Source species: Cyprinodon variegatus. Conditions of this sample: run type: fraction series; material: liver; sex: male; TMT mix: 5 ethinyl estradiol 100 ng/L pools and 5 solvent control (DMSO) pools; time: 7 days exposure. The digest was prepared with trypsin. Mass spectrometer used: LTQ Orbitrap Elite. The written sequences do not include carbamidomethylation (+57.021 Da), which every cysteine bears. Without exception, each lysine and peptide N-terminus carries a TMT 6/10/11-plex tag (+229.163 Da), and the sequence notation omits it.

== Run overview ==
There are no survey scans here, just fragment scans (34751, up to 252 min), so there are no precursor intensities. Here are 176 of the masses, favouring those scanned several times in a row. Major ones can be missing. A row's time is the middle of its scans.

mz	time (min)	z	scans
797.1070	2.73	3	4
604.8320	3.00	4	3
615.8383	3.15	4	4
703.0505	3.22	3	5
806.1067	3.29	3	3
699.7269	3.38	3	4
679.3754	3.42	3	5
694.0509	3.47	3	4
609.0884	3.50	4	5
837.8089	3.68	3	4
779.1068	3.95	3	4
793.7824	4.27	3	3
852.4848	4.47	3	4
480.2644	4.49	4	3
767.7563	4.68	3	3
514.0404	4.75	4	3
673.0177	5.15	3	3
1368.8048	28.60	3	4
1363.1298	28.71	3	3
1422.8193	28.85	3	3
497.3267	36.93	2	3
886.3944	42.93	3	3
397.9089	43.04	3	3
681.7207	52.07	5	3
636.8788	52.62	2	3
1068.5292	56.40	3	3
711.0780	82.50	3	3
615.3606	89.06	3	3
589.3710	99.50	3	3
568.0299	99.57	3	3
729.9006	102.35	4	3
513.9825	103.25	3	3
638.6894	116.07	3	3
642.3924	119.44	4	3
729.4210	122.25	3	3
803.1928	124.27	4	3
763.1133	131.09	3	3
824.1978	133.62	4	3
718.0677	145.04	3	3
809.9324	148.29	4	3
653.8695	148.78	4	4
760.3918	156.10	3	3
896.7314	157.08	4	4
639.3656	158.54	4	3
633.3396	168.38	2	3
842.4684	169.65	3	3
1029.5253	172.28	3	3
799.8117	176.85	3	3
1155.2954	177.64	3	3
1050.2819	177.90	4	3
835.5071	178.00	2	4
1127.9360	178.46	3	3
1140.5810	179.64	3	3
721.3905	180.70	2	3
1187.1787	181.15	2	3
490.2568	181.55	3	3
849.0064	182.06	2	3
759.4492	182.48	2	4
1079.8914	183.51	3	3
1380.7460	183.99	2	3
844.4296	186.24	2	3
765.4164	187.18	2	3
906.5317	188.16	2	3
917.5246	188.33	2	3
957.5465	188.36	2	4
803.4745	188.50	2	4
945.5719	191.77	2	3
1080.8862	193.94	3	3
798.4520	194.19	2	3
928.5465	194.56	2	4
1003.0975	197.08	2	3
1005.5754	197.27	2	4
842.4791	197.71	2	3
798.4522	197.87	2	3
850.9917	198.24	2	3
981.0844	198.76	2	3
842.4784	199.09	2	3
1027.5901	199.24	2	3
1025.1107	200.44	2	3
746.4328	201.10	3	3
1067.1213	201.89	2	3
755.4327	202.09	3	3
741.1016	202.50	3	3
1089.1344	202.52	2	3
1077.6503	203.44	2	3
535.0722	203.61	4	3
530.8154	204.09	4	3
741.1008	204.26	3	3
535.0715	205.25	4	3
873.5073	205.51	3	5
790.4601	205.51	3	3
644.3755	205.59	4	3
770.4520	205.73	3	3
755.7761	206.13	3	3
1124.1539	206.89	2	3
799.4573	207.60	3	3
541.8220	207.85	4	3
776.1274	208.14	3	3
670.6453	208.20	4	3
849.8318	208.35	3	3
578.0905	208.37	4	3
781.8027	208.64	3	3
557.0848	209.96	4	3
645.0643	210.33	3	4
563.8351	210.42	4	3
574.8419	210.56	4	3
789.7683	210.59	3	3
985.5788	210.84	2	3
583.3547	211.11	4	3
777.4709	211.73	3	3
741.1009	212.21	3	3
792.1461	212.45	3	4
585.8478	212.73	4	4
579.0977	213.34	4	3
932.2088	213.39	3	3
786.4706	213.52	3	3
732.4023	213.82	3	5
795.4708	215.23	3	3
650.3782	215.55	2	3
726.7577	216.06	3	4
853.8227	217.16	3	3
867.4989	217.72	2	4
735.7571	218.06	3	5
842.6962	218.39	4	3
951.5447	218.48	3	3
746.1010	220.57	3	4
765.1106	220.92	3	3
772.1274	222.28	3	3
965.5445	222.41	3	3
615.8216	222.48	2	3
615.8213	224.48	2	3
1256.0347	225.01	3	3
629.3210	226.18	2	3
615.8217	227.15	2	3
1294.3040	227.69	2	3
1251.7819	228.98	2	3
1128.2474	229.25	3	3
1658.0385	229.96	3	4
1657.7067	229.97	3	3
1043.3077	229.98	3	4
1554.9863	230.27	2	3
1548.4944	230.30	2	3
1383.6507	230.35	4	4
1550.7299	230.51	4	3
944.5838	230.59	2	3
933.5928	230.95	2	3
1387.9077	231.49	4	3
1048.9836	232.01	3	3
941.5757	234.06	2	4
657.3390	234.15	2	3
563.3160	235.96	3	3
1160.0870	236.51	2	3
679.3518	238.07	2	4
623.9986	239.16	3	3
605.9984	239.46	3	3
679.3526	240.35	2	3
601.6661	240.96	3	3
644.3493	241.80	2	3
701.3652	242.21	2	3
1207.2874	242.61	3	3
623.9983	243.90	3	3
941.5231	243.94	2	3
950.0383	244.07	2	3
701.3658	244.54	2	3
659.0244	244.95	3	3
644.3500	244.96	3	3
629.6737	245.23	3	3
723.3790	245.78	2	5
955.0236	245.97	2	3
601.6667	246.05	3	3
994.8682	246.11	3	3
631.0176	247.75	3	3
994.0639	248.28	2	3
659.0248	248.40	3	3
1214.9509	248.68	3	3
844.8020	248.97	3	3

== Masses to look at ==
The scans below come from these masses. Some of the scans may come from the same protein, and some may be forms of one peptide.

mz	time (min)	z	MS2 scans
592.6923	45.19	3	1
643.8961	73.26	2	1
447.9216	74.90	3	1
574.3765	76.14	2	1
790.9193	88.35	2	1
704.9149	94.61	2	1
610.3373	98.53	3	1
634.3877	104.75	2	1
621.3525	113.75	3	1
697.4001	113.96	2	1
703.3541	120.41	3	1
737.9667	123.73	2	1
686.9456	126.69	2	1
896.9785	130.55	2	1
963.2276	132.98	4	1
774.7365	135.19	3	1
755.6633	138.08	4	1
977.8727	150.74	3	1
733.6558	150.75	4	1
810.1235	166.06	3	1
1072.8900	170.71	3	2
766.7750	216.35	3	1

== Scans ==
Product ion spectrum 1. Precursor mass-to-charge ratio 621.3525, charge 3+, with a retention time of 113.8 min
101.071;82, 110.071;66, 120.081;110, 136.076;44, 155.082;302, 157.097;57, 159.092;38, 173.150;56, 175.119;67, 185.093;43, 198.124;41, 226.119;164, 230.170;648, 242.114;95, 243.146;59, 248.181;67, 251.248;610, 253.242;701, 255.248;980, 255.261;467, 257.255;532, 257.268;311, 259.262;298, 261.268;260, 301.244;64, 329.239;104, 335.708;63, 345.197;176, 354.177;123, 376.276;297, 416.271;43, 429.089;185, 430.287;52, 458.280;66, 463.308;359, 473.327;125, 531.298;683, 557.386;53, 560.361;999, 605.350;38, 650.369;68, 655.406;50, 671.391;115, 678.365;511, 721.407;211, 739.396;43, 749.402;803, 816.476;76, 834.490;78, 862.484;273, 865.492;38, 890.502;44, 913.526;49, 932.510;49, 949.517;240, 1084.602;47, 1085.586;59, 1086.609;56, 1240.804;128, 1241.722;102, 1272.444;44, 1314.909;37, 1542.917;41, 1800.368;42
Best candidate: VSDFALSPGAQPSK
Match probability: 0.99
Alternative assignments: none close
Source protein: Eukaryotic translation initiation factor 2A (A0A3Q2C732)
Fragment annotation:
  101.071 Q immonium
  120.081 F immonium
  226.119 PGA internal
  230.170 cleaved tag
  242.114 SPG internal
  301.244 a1
  329.239 b1
  335.708 y4-H2O²⁺
  354.177 PGAQ internal
  376.276 y1
  416.271 b2
  463.308 y2
  531.298 b3
  560.361 y3
  650.369 a4
  671.391 y4-NH3
  678.365 b4
  721.407 a5
  749.402 b5
  816.476 y6
  834.490 a6
  862.484 b6
  913.526 y7
  949.517 b7
  1085.586 b9-H2O

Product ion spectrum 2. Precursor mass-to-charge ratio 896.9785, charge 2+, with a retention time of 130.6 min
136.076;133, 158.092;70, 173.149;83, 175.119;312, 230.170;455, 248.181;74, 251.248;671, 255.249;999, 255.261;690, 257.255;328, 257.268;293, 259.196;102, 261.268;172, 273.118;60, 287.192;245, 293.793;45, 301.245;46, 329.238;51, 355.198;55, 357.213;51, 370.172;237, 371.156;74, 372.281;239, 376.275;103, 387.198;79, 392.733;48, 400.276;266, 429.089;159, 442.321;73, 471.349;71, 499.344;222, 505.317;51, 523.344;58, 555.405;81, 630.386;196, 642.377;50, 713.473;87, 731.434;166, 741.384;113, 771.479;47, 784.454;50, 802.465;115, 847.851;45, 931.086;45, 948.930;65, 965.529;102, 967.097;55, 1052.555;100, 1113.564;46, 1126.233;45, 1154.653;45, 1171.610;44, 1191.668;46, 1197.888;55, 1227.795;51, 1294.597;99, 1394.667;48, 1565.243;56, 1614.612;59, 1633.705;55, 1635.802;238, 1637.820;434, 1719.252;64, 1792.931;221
Best candidate: GLVMTAYSPLGSPDR
Match probability: 0.99
Alternative assignments: none close
Source protein: alcohol dehydrogenase (NADP(+)) (A0A3Q2CG69)
Fragment annotation:
  136.076 Y immonium
  158.092 y1-NH3
  175.119 y1
  230.170 cleaved tag
  259.196 a1
  273.118 y2-NH3
  287.192 b1
  355.198 SPLG internal
  370.172 y3-NH3
  372.281 a2
  387.198 y3
  400.276 b2
  471.349 a3
  499.344 b3
  630.386 b4
  731.434 b5
  741.384 y7
  784.454 b6-H2O
  802.465 b6
  965.529 b7
  1052.555 b8
  1294.597 y12

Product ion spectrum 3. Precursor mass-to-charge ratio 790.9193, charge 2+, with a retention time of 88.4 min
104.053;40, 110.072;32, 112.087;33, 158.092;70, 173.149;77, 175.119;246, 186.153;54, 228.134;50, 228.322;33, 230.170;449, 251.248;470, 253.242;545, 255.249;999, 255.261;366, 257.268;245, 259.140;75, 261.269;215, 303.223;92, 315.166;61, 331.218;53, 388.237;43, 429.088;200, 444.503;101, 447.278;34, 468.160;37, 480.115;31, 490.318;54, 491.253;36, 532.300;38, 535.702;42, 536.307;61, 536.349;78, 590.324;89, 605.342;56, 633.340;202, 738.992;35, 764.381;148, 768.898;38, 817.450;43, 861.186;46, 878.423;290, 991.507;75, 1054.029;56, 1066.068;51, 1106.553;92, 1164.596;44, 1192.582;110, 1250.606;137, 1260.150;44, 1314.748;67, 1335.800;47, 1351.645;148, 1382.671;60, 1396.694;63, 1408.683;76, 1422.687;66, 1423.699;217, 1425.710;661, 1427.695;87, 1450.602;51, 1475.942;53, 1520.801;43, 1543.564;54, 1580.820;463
Best candidate: TGSGTMNLGGSLTR
Match probability: 0.99
Alternative assignments: none close
Source protein: F-actin-capping protein subunit beta (A0A3Q2DLN9)
Fragment annotation:
  104.053 M immonium
  112.087 R-NH3 immonium
  158.092 y1-NH3
  175.119 y1
  228.134 LGG internal
  230.170 cleaved tag
  259.140 y2-NH3
  303.223 a1
  315.166 LGGS internal
  331.218 b1
  388.237 b2
  447.278 a3
  590.324 y6
  605.342 a5
  633.340 b5
  764.381 b6
  817.450 y8
  878.423 b7
  991.507 b8
  1106.553 y11
  1192.582 b11
  1250.606 y13
  1580.820 precursor

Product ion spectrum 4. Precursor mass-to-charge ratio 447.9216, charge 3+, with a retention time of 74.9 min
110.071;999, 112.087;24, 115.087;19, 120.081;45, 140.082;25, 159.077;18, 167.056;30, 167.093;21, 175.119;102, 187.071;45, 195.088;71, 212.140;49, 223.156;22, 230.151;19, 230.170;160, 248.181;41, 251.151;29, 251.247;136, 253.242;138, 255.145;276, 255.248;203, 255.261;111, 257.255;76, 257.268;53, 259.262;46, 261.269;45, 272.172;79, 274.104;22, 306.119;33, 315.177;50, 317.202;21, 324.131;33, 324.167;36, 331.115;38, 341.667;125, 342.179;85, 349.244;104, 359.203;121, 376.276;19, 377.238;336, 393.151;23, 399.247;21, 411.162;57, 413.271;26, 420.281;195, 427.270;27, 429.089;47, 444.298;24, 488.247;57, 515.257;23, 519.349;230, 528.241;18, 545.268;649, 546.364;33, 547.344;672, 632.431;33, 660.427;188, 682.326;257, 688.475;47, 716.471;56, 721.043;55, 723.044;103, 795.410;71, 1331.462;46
Best candidate: FAVLHGESPR
Match probability: 0.99
Alternative assignments: none close
Source protein: Eukaryotic translation initiation factor 3 subunit B (EIF3B, A0A3Q2FXZ0)
Fragment annotation:
  110.071 H immonium
  112.087 R-NH3 immonium
  120.081 F immonium
  159.077 GE-CO internal
  167.093 HG-CO internal
  175.119 y1
  187.071 GE internal
  195.088 HG internal
  223.156 LH-CO internal
  230.170 cleaved tag
  251.151 LH internal
  255.145 y2-NH3
  272.172 y2
  274.104 GES internal
  306.119 HGE-H2O internal
  324.131 HGE internal
  341.667 y6²⁺
  342.179 y3-NH3
  349.244 a1
  359.203 y3
  377.238 b1
  399.247 b5²⁺
  411.162 HGES internal
  420.281 a2
  488.247 y4
  519.349 a3
  528.241 y5-NH3
  545.268 y5
  547.344 b3
  632.431 a4
  660.427 b4
  682.326 y6
  795.410 y7

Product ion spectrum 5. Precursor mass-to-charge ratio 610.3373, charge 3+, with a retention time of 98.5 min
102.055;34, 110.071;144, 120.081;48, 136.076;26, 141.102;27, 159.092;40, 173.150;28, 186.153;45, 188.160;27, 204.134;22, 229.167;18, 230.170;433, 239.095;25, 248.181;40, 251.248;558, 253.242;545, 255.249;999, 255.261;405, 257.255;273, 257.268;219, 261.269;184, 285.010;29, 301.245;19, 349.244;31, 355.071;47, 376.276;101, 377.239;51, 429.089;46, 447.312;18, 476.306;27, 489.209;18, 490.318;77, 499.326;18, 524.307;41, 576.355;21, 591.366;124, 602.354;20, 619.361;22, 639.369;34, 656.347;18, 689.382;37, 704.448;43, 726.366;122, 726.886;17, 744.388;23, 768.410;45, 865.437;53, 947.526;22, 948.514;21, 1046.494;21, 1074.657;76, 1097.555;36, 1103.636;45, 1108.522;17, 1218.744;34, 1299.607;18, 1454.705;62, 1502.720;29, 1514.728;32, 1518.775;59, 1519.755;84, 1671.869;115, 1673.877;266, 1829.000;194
Best candidate: FFSDRNELTNK
Match probability: 0.90
Alternative assignments: none close
Source protein: Isoleucine--tRNA ligase cytoplasmic ubiquitin-like domain-containing protein (A0A3Q2DHZ2)
Fragment annotation:
  102.055 E immonium
  120.081 F immonium
  230.170 cleaved tag
  349.244 a1
  376.276 y1
  377.239 b1
  490.318 y2
  524.307 b2
  591.366 y3
  704.448 y4
  726.366 b4
  726.886 y10²⁺
  865.437 b5-NH3
  1103.636 y7
  1108.522 b7-NH3
  1829.000 precursor

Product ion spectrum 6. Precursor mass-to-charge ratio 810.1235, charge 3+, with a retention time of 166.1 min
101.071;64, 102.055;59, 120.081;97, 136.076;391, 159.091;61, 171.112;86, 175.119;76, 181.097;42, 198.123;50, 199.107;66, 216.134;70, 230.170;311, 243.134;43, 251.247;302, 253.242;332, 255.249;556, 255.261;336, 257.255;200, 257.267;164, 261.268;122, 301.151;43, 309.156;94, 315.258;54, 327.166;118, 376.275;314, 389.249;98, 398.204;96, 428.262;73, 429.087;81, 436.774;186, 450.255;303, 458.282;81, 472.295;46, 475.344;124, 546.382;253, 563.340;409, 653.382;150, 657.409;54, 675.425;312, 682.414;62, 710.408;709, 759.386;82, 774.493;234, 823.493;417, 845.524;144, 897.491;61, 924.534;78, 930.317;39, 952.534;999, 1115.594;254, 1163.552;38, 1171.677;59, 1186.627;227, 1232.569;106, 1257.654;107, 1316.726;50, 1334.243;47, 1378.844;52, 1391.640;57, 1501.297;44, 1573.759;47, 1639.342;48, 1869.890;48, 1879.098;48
Best candidate: GYIFLEYAAPTQAVEAVK
Match probability: 0.99
Alternative assignments: none close
Source protein: Eukaryotic translation initiation factor 3 subunit B (EIF3B, A0A3Q2FXZ0)
Fragment annotation:
  101.071 Q immonium
  102.055 E immonium
  120.081 F immonium
  136.076 Y immonium
  171.112 AV internal
  181.097 PT-H2O internal
  199.107 PT internal
  230.170 cleaved tag
  243.134 LE internal
  301.151 TQA internal
  309.156 PTQ-H2O internal
  327.166 PTQ internal
  376.275 y1
  398.204 APTQ internal
  450.255 b2
  475.344 y2
  546.382 y3
  563.340 b3
  657.409 y4-H2O
  675.425 y4
  682.414 a4
  710.408 b4
  774.493 y5
  823.493 b5
  845.524 y6
  924.534 a6
  952.534 b6
  1115.594 b7
  1171.677 y9
  1186.627 b8

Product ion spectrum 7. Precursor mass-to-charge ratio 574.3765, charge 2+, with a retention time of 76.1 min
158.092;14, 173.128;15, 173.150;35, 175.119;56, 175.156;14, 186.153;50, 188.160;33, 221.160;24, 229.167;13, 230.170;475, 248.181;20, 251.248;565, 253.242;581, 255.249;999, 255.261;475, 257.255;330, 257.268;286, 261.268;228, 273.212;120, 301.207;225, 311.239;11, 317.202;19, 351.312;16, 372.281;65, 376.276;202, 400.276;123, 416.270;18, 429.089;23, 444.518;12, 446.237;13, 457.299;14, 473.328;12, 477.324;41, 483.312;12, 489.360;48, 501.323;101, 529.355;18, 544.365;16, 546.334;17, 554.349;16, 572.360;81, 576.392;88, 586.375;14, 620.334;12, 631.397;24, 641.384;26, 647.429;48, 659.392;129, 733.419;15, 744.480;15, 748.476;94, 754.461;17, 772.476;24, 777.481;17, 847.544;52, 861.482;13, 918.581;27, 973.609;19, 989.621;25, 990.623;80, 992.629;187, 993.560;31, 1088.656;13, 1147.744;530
Best candidate: AVTASIK
Match probability: 0.99
Alternative assignments: none close
Source protein: Isoleucine--tRNA ligase cytoplasmic ubiquitin-like domain-containing protein (A0A3Q2DHZ2)
Fragment annotation:
  230.170 cleaved tag
  273.212 a1
  301.207 b1
  372.281 a2
  376.276 y1
  400.276 b2
  473.328 a3
  483.312 b3-H2O
  489.360 y2
  501.323 b3
  544.365 a4
  554.349 b4-H2O
  572.360 b4
  576.392 y3
  631.397 a5
  641.384 b5-H2O
  647.429 y4
  659.392 b5
  744.480 a6
  748.476 y5
  754.461 b6-H2O
  772.476 b6
  847.544 y6
  1147.744 precursor
Further peaks fit a co-eluting peptide: SVIGTSSLR, 2+, precursor 574.85. Ions: y1 175.119, b2 416.270, b3 529.355, b4 586.375, y6 620.334, y7 733.419, b7 861.482

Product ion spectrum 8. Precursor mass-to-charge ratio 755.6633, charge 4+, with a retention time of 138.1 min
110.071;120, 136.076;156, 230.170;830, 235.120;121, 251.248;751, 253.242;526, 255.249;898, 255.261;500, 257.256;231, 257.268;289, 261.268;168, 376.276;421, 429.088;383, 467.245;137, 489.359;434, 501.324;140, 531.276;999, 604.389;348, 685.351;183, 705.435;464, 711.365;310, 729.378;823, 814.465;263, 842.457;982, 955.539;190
Best candidate: WDPTLLEAPPHTHINYTVTDLK
Match probability: 0.90
Alternative assignments: none close
Source protein: Acid phosphatase 6, lysophosphatidic (A0A3Q2E0Y9)
Fragment annotation:
  110.071 H immonium
  136.076 Y immonium
  230.170 cleaved tag
  235.120 PH internal
  376.276 y1
  489.359 y2
  531.276 b2
  604.389 y3
  705.435 y4
  711.365 b4-H2O
  729.378 b4
  814.465 a5
  842.457 b5
  955.539 b6

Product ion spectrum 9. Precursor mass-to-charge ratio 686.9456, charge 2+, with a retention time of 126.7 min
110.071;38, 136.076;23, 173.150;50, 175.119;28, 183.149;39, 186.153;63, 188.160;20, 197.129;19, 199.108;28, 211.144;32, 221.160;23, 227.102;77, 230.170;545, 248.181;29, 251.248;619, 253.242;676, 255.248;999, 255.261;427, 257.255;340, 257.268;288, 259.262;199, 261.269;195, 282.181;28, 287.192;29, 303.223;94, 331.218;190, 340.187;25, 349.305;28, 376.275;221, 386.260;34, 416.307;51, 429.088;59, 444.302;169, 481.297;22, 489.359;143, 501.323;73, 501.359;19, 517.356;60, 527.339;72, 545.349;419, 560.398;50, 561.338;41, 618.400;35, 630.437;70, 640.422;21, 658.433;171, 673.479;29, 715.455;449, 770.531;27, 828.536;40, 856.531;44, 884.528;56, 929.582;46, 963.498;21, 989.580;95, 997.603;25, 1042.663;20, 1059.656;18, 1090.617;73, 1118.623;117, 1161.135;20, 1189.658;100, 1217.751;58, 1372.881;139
Best candidate: TLTLPEIK
Match probability: 0.99
Alternative assignments: none close
Source protein: Nucleophosmin (A0A3Q2E6E7)
Fragment annotation:
  230.170 cleaved tag
  303.223 a1
  331.218 b1
  340.187 LPE internal
  376.275 y1
  416.307 a2
  444.302 b2
  489.359 y2
  517.356 a3
  527.339 b3-H2O
  545.349 b3
  618.400 y3
  630.437 a4
  640.422 b4-H2O
  658.433 b4
  715.455 y4
  828.536 y5
  856.531 a6
  884.528 b6
  929.582 y6
  997.603 b7
  1042.663 y7
  1372.881 precursor

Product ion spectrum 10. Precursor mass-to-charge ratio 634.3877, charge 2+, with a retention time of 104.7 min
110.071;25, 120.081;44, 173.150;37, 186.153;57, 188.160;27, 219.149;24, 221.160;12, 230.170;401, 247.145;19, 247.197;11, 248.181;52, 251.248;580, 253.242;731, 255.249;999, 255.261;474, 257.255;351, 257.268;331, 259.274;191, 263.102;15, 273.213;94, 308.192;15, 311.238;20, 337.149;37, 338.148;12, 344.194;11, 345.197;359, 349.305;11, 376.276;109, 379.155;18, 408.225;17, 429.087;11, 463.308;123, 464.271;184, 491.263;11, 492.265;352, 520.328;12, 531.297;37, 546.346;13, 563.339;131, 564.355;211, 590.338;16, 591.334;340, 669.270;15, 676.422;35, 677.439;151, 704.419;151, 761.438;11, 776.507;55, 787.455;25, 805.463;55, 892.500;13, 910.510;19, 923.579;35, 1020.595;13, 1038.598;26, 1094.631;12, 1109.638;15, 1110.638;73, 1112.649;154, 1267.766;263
Best candidate: DFVITSK
Match probability: 0.65
Alternative assignments: DVFITSK, 0.10
Fragment annotation (first sequence):
  120.081 F immonium
  230.170 cleaved tag
  345.197 b1
  376.276 y1
  463.308 y2
  464.271 a2
  492.265 b2
  546.346 y3-H2O
  563.339 a3
  564.355 y3
  591.334 b3
  676.422 a4
  677.439 y4
  704.419 b4
  776.507 y5
  787.455 b5-H2O
  805.463 b5
  892.500 b6
  923.579 y6
  1267.766 precursor

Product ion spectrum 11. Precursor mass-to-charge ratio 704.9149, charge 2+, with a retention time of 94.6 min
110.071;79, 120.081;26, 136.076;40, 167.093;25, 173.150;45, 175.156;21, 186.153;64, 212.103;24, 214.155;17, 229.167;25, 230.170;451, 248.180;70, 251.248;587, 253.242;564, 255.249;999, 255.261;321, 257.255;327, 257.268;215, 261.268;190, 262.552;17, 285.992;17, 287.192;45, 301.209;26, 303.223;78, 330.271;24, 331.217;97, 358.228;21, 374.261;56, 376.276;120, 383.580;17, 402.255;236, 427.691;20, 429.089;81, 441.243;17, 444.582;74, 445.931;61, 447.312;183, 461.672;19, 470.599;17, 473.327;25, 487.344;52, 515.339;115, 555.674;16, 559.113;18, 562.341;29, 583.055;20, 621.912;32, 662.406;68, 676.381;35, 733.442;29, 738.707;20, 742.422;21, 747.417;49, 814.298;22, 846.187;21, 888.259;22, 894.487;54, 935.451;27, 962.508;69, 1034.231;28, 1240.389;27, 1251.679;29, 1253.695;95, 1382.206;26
Best candidate: TAIFANDAK
Match probability: 0.99
Alternative assignments: none close
Source protein: Eukaryotic translation initiation factor 3 subunit B (EIF3B, A0A3Q2FXZ0)
Fragment annotation:
  120.081 F immonium
  230.170 cleaved tag
  303.223 a1
  331.217 b1
  374.261 a2
  376.276 y1
  402.255 b2
  447.312 y2
  487.344 a3
  515.339 b3
  562.341 y3
  662.406 b4
  676.381 y4
  733.442 b5
  747.417 y5
  894.487 y6
  962.508 b7

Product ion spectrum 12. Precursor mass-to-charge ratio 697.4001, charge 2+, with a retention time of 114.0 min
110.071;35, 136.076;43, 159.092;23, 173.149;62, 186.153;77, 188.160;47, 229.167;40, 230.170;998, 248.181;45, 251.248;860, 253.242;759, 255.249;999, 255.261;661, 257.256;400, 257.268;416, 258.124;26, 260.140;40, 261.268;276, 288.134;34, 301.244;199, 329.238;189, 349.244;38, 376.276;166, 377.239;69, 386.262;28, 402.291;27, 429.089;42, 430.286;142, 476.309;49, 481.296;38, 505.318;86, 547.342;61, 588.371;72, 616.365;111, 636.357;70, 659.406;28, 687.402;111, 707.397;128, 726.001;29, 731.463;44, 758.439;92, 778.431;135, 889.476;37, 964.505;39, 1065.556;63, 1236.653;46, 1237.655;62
Best candidate: VTWAAMEK
Match probability: 0.99
Alternative assignments: none close
Source protein: alcohol dehydrogenase (NADP(+)) (A0A3Q2CG69)
Fragment annotation:
  159.092 W immonium
  230.170 cleaved tag
  301.244 a1
  329.238 b1
  376.276 y1
  402.291 a2
  430.286 b2
  505.318 y2
  588.371 a3
  616.365 b3
  636.357 y3
  659.406 a4
  687.402 b4
  707.397 y4
  758.439 b5
  778.431 y5
  889.476 b6
  964.505 y6
  1065.556 y7

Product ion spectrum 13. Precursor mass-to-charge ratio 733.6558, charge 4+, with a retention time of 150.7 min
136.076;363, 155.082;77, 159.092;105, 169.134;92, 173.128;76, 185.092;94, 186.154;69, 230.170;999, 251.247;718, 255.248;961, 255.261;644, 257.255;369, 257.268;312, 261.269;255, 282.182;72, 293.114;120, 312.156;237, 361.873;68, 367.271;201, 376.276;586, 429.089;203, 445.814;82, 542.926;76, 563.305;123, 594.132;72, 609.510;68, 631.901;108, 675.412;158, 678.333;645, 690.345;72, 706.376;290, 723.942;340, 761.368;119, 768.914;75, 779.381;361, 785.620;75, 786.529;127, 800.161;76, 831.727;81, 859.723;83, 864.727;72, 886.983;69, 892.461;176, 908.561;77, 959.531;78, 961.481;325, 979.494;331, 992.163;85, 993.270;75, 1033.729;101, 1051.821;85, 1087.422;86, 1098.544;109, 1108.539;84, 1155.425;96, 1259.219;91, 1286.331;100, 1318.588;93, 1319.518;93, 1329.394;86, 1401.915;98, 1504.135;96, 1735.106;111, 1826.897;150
Best candidate: MTTDTLSIYETPSMGLLDKK
Match probability: 0.99
Alternative assignments: none close
Source protein: Eukaryotic translation initiation factor 3 subunit B (EIF3B, A0A3Q2FXZ0)
Fragment annotation:
  136.076 Y immonium
  230.170 cleaved tag
  367.271 y2²⁺
  376.276 y1
  563.305 b3
  631.901 y7²⁺
  675.412 y8²⁺
  678.333 b4
  723.942 y9²⁺
  761.368 b5-H2O
  779.381 b5
  892.461 b6
  961.481 b7-H2O
  979.494 b7

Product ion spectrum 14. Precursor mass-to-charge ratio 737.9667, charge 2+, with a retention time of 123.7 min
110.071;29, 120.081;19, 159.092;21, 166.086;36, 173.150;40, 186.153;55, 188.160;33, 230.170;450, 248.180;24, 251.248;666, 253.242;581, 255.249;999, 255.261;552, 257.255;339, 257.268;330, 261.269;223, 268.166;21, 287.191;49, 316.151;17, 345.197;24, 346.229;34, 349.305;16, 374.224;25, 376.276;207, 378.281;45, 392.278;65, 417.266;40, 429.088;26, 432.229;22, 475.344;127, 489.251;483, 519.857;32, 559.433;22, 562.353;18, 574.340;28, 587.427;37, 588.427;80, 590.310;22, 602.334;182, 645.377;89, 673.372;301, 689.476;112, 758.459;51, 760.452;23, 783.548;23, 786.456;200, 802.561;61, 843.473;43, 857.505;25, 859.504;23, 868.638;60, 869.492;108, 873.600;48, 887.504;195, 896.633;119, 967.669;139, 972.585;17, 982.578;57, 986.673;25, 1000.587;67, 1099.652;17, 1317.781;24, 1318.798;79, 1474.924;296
Best candidate: GSDLALTIVK
Match probability: 0.99
Alternative assignments: none close
Source protein: Isoleucine--tRNA ligase cytoplasmic ubiquitin-like domain-containing protein (A0A3Q2DHZ2)
Fragment annotation:
  230.170 cleaved tag
  287.191 b1
  316.151 SDL internal
  346.229 a2
  374.224 b2
  376.276 y1
  475.344 y2
  489.251 b3
  574.340 a4
  588.427 y3
  602.334 b4
  645.377 a5
  673.372 b5
  689.476 y4
  758.459 a6
  786.456 b6
  802.561 y5
  859.504 a7
  869.492 b7-H2O
  873.600 y6
  887.504 b7
  982.578 b8-H2O
  986.673 y7
  1000.587 b8
  1099.652 b9
  1474.924 precursor

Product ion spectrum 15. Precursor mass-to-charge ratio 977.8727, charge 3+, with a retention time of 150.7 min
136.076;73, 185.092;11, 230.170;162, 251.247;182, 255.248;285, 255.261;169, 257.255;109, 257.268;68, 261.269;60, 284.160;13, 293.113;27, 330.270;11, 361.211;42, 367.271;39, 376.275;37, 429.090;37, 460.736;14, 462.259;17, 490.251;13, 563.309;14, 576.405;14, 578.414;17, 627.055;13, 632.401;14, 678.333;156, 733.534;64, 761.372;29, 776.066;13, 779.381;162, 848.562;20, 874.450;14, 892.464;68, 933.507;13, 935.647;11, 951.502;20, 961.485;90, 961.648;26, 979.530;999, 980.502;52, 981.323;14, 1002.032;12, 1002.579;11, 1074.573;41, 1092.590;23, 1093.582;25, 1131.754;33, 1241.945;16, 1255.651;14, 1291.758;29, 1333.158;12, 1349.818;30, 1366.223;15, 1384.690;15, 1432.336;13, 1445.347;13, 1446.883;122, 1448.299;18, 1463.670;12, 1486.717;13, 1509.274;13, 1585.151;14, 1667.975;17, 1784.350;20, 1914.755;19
The same neutral mass as scan 13, at another charge and at about the same time. Shared peaks include that scan's b3, b4, b5, b6, y1 and y2²⁺.
Best candidate: MTTDTLSIYETPSMGLLDKK
Match probability: 0.99
Alternative assignments: none close
Source protein: Eukaryotic translation initiation factor 3 subunit B (EIF3B, A0A3Q2FXZ0)
Fragment annotation:
  136.076 Y immonium
  230.170 cleaved tag
  361.211 b1
  367.271 y2²⁺
  376.275 y1
  462.259 b2
  563.309 b3
  678.333 b4
  733.534 y2
  761.372 b5-H2O
  779.381 b5
  848.562 y3
  874.450 b6-H2O
  892.464 b6
  961.485 b7-H2O
  961.648 y4
  1074.573 b8-H2O
  1092.590 b8
  1131.754 y6
  1255.651 b9
  1349.818 y8
  1384.690 b10
  1446.883 y9

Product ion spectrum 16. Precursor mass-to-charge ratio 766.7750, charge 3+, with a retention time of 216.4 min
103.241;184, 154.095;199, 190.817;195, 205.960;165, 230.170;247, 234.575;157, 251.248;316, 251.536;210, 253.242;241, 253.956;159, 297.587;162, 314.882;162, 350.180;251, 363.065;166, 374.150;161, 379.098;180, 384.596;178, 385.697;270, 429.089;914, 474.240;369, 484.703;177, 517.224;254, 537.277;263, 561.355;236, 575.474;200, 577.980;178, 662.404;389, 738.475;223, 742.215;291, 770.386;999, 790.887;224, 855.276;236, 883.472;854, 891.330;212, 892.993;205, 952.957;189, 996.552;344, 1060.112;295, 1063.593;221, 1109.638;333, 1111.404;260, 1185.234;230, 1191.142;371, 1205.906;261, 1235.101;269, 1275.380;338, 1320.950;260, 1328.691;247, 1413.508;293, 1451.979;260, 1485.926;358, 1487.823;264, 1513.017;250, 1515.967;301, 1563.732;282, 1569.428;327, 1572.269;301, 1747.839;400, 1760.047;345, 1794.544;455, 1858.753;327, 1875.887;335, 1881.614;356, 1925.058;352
Best candidate: EDPQAIIIWDILTGQK
Match probability: 0.90
Alternative assignments: none close
Source protein: Eukaryotic translation initiation factor 3 subunit B (EIF3B, A0A3Q2FXZ0)
Fragment annotation:
  230.170 cleaved tag
  474.240 b2
  561.355 y3
  662.404 y4
  770.386 b5
  883.472 b6
  996.552 b7
  1109.638 b8

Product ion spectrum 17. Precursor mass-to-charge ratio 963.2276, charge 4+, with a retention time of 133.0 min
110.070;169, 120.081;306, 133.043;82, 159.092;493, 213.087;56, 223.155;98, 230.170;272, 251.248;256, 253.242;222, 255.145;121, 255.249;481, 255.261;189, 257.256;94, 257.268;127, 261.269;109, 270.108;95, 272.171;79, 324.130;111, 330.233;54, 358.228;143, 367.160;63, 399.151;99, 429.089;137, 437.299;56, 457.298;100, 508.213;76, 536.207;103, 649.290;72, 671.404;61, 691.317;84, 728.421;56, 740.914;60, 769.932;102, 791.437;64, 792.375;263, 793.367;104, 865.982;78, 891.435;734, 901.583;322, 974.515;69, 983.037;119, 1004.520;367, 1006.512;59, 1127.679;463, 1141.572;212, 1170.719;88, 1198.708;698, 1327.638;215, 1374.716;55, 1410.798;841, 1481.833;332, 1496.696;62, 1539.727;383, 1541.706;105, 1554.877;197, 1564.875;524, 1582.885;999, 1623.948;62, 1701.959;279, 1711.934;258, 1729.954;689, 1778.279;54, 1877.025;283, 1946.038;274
Best candidate: QVSKPEAPDATFFSWCPDGEHIVTATCSPR at M+1
Match probability: 0.99
Alternative assignments: none close
Source protein: Eukaryotic translation initiation factor 2A (A0A3Q2C732)
Fragment annotation:
  110.070 H immonium
  120.081 F immonium
  133.043 C(cam) immonium
  159.092 W immonium
  213.087 PD internal
  230.170 cleaved tag
  255.145 y2-NH3
  270.108 PDG internal
  272.171 y2
  324.130 GEH internal
  330.233 a1
  358.228 b1
  399.151 PDGE internal
  457.298 b2
  536.207 PDGEH internal
  649.290 PDGEHI internal
  691.317 y6
  792.375 y7
  891.435 y8
  901.583 b4
  1004.520 y9
  1127.679 b6
  1141.572 y10
  1170.719 a7
  1198.708 b7
  1327.638 y12
  1410.798 b9
  1481.833 b10
  1539.727 y14
  1564.875 b11-H2O
  1582.885 b11
  1701.959 a12
  1711.934 b12-H2O
  1729.954 b12
  1877.025 b13
  1946.038 b14-H2O

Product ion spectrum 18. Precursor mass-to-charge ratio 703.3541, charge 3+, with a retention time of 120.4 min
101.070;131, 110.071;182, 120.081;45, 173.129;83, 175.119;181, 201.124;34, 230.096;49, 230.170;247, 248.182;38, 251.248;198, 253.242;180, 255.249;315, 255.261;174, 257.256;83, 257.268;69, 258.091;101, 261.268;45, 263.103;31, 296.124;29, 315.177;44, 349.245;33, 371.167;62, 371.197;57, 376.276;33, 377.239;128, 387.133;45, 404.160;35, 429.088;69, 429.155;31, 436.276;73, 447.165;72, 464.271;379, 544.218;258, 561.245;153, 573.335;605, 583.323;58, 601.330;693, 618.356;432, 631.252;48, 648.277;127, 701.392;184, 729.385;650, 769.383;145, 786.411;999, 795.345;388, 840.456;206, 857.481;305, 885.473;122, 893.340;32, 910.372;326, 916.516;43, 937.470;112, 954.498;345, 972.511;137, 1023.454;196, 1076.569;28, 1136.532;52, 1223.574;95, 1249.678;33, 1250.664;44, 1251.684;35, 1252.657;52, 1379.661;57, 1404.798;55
Best candidate: FSHQGVSLIDFSPCER
Match probability: 0.99
Alternative assignments: none close
Source protein: Eukaryotic translation initiation factor 3 subunit B (EIF3B, A0A3Q2FXZ0)
Fragment annotation:
  101.070 Q immonium
  110.071 H immonium
  120.081 F immonium
  173.129 SL-CO internal
  175.119 y1
  201.124 SL internal
  230.096 PC-CO internal
  230.170 cleaved tag
  258.091 PC internal
  263.103 DF internal
  349.245 a1
  377.239 b1
  387.133 PCE internal
  436.276 a2
  447.165 y3-NH3
  464.271 b2
  544.218 y4-NH3
  561.245 y4
  573.335 a3
  583.323 b3-H2O
  601.330 b3
  631.252 y5-NH3
  648.277 y5
  701.392 a4
  729.385 b4
  769.383 b5-NH3
  786.411 b5
  795.345 y6
  857.481 a6
  885.473 b6
  893.340 y7-NH3
  910.372 y7
  954.498 b7-H2O
  972.511 b7
  1023.454 y8
  1136.532 y9
  1223.574 y10
  1379.661 y12

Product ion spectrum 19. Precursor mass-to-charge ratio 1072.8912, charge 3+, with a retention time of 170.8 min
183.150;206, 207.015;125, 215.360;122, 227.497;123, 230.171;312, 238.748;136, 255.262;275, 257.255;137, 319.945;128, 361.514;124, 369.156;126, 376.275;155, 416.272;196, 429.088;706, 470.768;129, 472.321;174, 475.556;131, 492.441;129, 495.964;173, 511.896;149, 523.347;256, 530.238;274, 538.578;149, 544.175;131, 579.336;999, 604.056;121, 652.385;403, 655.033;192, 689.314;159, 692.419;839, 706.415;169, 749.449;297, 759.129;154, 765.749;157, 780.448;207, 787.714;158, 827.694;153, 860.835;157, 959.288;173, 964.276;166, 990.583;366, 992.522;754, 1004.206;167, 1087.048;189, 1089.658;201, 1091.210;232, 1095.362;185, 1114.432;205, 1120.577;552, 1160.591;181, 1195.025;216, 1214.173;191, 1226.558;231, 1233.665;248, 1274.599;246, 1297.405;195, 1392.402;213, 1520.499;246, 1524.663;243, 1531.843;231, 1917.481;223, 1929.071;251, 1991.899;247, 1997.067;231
Best candidate: VSYIGQDQLIPGCSGVYCPLQEFK
Match probability: 0.99
Alternative assignments: none close
Source protein: Acid phosphatase 6, lysophosphatidic (A0A3Q2E0Y9)
Fragment annotation:
  230.171 cleaved tag
  376.275 y1
  416.272 b2
  523.347 y2
  579.336 b3
  652.385 y3
  692.419 b4
  749.449 b5
  780.448 y4
  990.583 y6
  992.522 b7
  1120.577 b8
  1233.665 b9

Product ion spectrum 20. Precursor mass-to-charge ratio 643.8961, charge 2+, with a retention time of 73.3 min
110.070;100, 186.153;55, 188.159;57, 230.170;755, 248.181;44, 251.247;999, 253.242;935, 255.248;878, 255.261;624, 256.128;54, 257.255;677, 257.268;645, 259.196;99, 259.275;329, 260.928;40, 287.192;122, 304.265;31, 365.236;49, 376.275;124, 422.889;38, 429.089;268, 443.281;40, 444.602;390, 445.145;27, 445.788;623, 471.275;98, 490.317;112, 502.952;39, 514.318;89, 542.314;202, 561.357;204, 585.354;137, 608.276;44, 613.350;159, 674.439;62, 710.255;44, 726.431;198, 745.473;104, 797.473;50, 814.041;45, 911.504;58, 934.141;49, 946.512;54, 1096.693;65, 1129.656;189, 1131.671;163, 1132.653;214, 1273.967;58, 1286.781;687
Best candidate: GPSAALANK
Match probability: 0.90
Alternative assignments: none close
Source protein: Eukaryotic translation initiation factor 2A (A0A3Q2C732)
Fragment annotation:
  230.170 cleaved tag
  259.196 a1
  287.192 b1
  376.275 y1
  443.281 a3
  471.275 b3
  490.317 y2
  514.318 a4
  542.314 b4
  561.357 y3
  585.354 a5
  613.350 b5
  674.439 y4
  726.431 b6
  745.473 y5
  797.473 b7
  911.504 b8
  1286.781 precursor

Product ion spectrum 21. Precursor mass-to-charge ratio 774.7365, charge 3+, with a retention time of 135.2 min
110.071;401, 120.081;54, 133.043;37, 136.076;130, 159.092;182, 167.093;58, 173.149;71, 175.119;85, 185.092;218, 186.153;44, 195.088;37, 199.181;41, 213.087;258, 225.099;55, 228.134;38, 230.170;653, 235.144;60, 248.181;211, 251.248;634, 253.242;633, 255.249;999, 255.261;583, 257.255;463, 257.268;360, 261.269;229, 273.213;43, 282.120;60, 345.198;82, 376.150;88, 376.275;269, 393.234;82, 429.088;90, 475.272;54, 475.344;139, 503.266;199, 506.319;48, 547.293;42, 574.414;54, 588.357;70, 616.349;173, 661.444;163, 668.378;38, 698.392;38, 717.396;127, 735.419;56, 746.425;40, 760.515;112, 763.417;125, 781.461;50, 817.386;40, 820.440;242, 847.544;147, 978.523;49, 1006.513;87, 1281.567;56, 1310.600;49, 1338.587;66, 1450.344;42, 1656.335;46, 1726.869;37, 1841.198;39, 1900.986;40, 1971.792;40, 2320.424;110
Best candidate: DGTLFGWCN[Deamidated]GHSVSVVK
Match probability: 0.90
Alternative assignments: none close
Source protein: Eukaryotic translation initiation factor 2A (A0A3Q2C732)
Fragment annotation:
  110.071 H immonium
  120.081 F immonium
  133.043 C(cam) immonium
  159.092 W immonium
  230.170 cleaved tag
  282.120 GHS internal
  345.198 b1
  376.275 y1
  475.272 a3
  475.344 y2
  503.266 b3
  574.414 y3
  588.357 a4
  616.349 b4
  661.444 y4
  735.419 a5
  760.515 y5
  763.417 b5
  820.440 b6
  847.544 y6
  978.523 a7
  1006.513 b7
  1281.567 b9
  1310.600 a10
  1338.587 b10

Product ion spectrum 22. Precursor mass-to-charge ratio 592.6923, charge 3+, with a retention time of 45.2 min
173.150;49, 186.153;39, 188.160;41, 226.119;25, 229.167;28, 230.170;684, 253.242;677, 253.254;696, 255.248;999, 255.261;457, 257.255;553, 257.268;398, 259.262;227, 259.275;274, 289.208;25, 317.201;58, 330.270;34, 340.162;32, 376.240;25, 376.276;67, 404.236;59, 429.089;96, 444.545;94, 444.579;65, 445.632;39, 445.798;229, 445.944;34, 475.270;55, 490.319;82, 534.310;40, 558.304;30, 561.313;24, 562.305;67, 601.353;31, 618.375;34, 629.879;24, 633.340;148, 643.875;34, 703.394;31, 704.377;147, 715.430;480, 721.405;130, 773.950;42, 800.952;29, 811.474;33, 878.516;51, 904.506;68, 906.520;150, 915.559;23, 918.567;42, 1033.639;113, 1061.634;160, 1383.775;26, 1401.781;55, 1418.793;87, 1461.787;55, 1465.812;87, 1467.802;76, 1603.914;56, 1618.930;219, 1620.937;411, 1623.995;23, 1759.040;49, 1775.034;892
Best candidate: SSASAAKPQNK
Match probability: 0.90
Alternative assignments: none close
Source protein: Nucleophosmin (A0A3Q2E6E7)
Fragment annotation:
  230.170 cleaved tag
  289.208 a1
  317.201 b1
  376.240 a2
  376.276 y1
  404.236 b2
  475.270 b3
  490.319 y2
  534.310 a4
  562.305 b4
  601.353 y3-NH3
  618.375 y3
  633.340 b5
  643.875 b9²⁺
  704.377 b6
  715.430 y4
  1033.639 a7
  1061.634 b7
  1383.775 b10-NH3

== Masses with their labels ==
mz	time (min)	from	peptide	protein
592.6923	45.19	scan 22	SSASAAKPQNK	Nucleophosmin (A0A3Q2E6E7)
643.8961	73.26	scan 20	GPSAALANK	Eukaryotic translation initiation factor 2A (A0A3Q2C732)
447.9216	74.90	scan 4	FAVLHGESPR	EIF3B
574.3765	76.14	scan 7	AVTASIK	Isoleucine--tRNA ligase cytoplasmic ubiquitin-like domain-containing protein (A0A3Q2DHZ2)
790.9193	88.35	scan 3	TGSGTMNLGGSLTR	F-actin-capping protein subunit beta (A0A3Q2DLN9)
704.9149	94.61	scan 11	TAIFANDAK	EIF3B
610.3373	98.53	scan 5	FFSDRNELTNK	Isoleucine--tRNA ligase cytoplasmic ubiquitin-like domain-containing protein (A0A3Q2DHZ2)
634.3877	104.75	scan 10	DFVITSK (uncertain)	-
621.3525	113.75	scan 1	VSDFALSPGAQPSK	Eukaryotic translation initiation factor 2A (A0A3Q2C732)
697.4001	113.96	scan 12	VTWAAMEK	alcohol dehydrogenase (NADP(+)) (A0A3Q2CG69)
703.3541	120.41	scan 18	FSHQGVSLIDFSPCER	EIF3B
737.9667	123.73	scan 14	GSDLALTIVK	Isoleucine--tRNA ligase cytoplasmic ubiquitin-like domain-containing protein (A0A3Q2DHZ2)
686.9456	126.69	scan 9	TLTLPEIK	Nucleophosmin (A0A3Q2E6E7)
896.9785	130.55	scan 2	GLVMTAYSPLGSPDR	alcohol dehydrogenase (NADP(+)) (A0A3Q2CG69)
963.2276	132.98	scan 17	QVSKPEAPDATFFSWCPDGEHIVTATCSPR at M+1	Eukaryotic translation initiation factor 2A (A0A3Q2C732)
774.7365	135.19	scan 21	DGTLFGWCN[Deamidated]GHSVSVVK	Eukaryotic translation initiation factor 2A (A0A3Q2C732)
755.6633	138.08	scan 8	WDPTLLEAPPHTHINYTVTDLK	Acid phosphatase 6, lysophosphatidic (A0A3Q2E0Y9)
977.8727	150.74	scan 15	MTTDTLSIYETPSMGLLDKK	EIF3B
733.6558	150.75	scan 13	MTTDTLSIYETPSMGLLDKK	EIF3B
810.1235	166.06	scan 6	GYIFLEYAAPTQAVEAVK	EIF3B
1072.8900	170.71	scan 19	VSYIGQDQLIPGCSGVYCPLQEFK	Acid phosphatase 6, lysophosphatidic (A0A3Q2E0Y9)
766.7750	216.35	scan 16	EDPQAIIIWDILTGQK	EIF3B

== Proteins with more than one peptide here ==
- Scans 1, 17, 20 and 21: 4 peptides of Eukaryotic translation initiation factor 2A (A0A3Q2C732). These scans cover residues 44-60, 167-180, 205-213 and 348-377 of its 578 residues.
- Scans 2 and 12: 2 peptides of alcohol dehydrogenase (NADP(+)) (A0A3Q2CG69). These scans cover residues 141-148 and 203-217 of its 324 residues.
- Scans 4, 6, 11, 13, 15, 16 and 18: 6 peptides of Eukaryotic translation initiation factor 3 subunit B (EIF3B, A0A3Q2FXZ0). These scans cover residues 98-115, 183-191, 238-253, 266-281, 308-327 and 444-453 of its 680 residues.
- Scans 5, 7 and 14: 3 peptides of Isoleucine--tRNA ligase cytoplasmic ubiquitin-like domain-containing protein (A0A3Q2DHZ2). These scans cover residues 13-19, 164-173 and 238-248 of its 370 residues.
- Scans 8 and 19: 2 peptides of Acid phosphatase 6, lysophosphatidic (A0A3Q2E0Y9). These scans cover residues 74-95 and 373-396 of its 422 residues.
- Scans 9 and 22: 2 peptides of Nucleophosmin (A0A3Q2E6E7). These scans cover residues 215-225 and 239-246 of its 297 residues.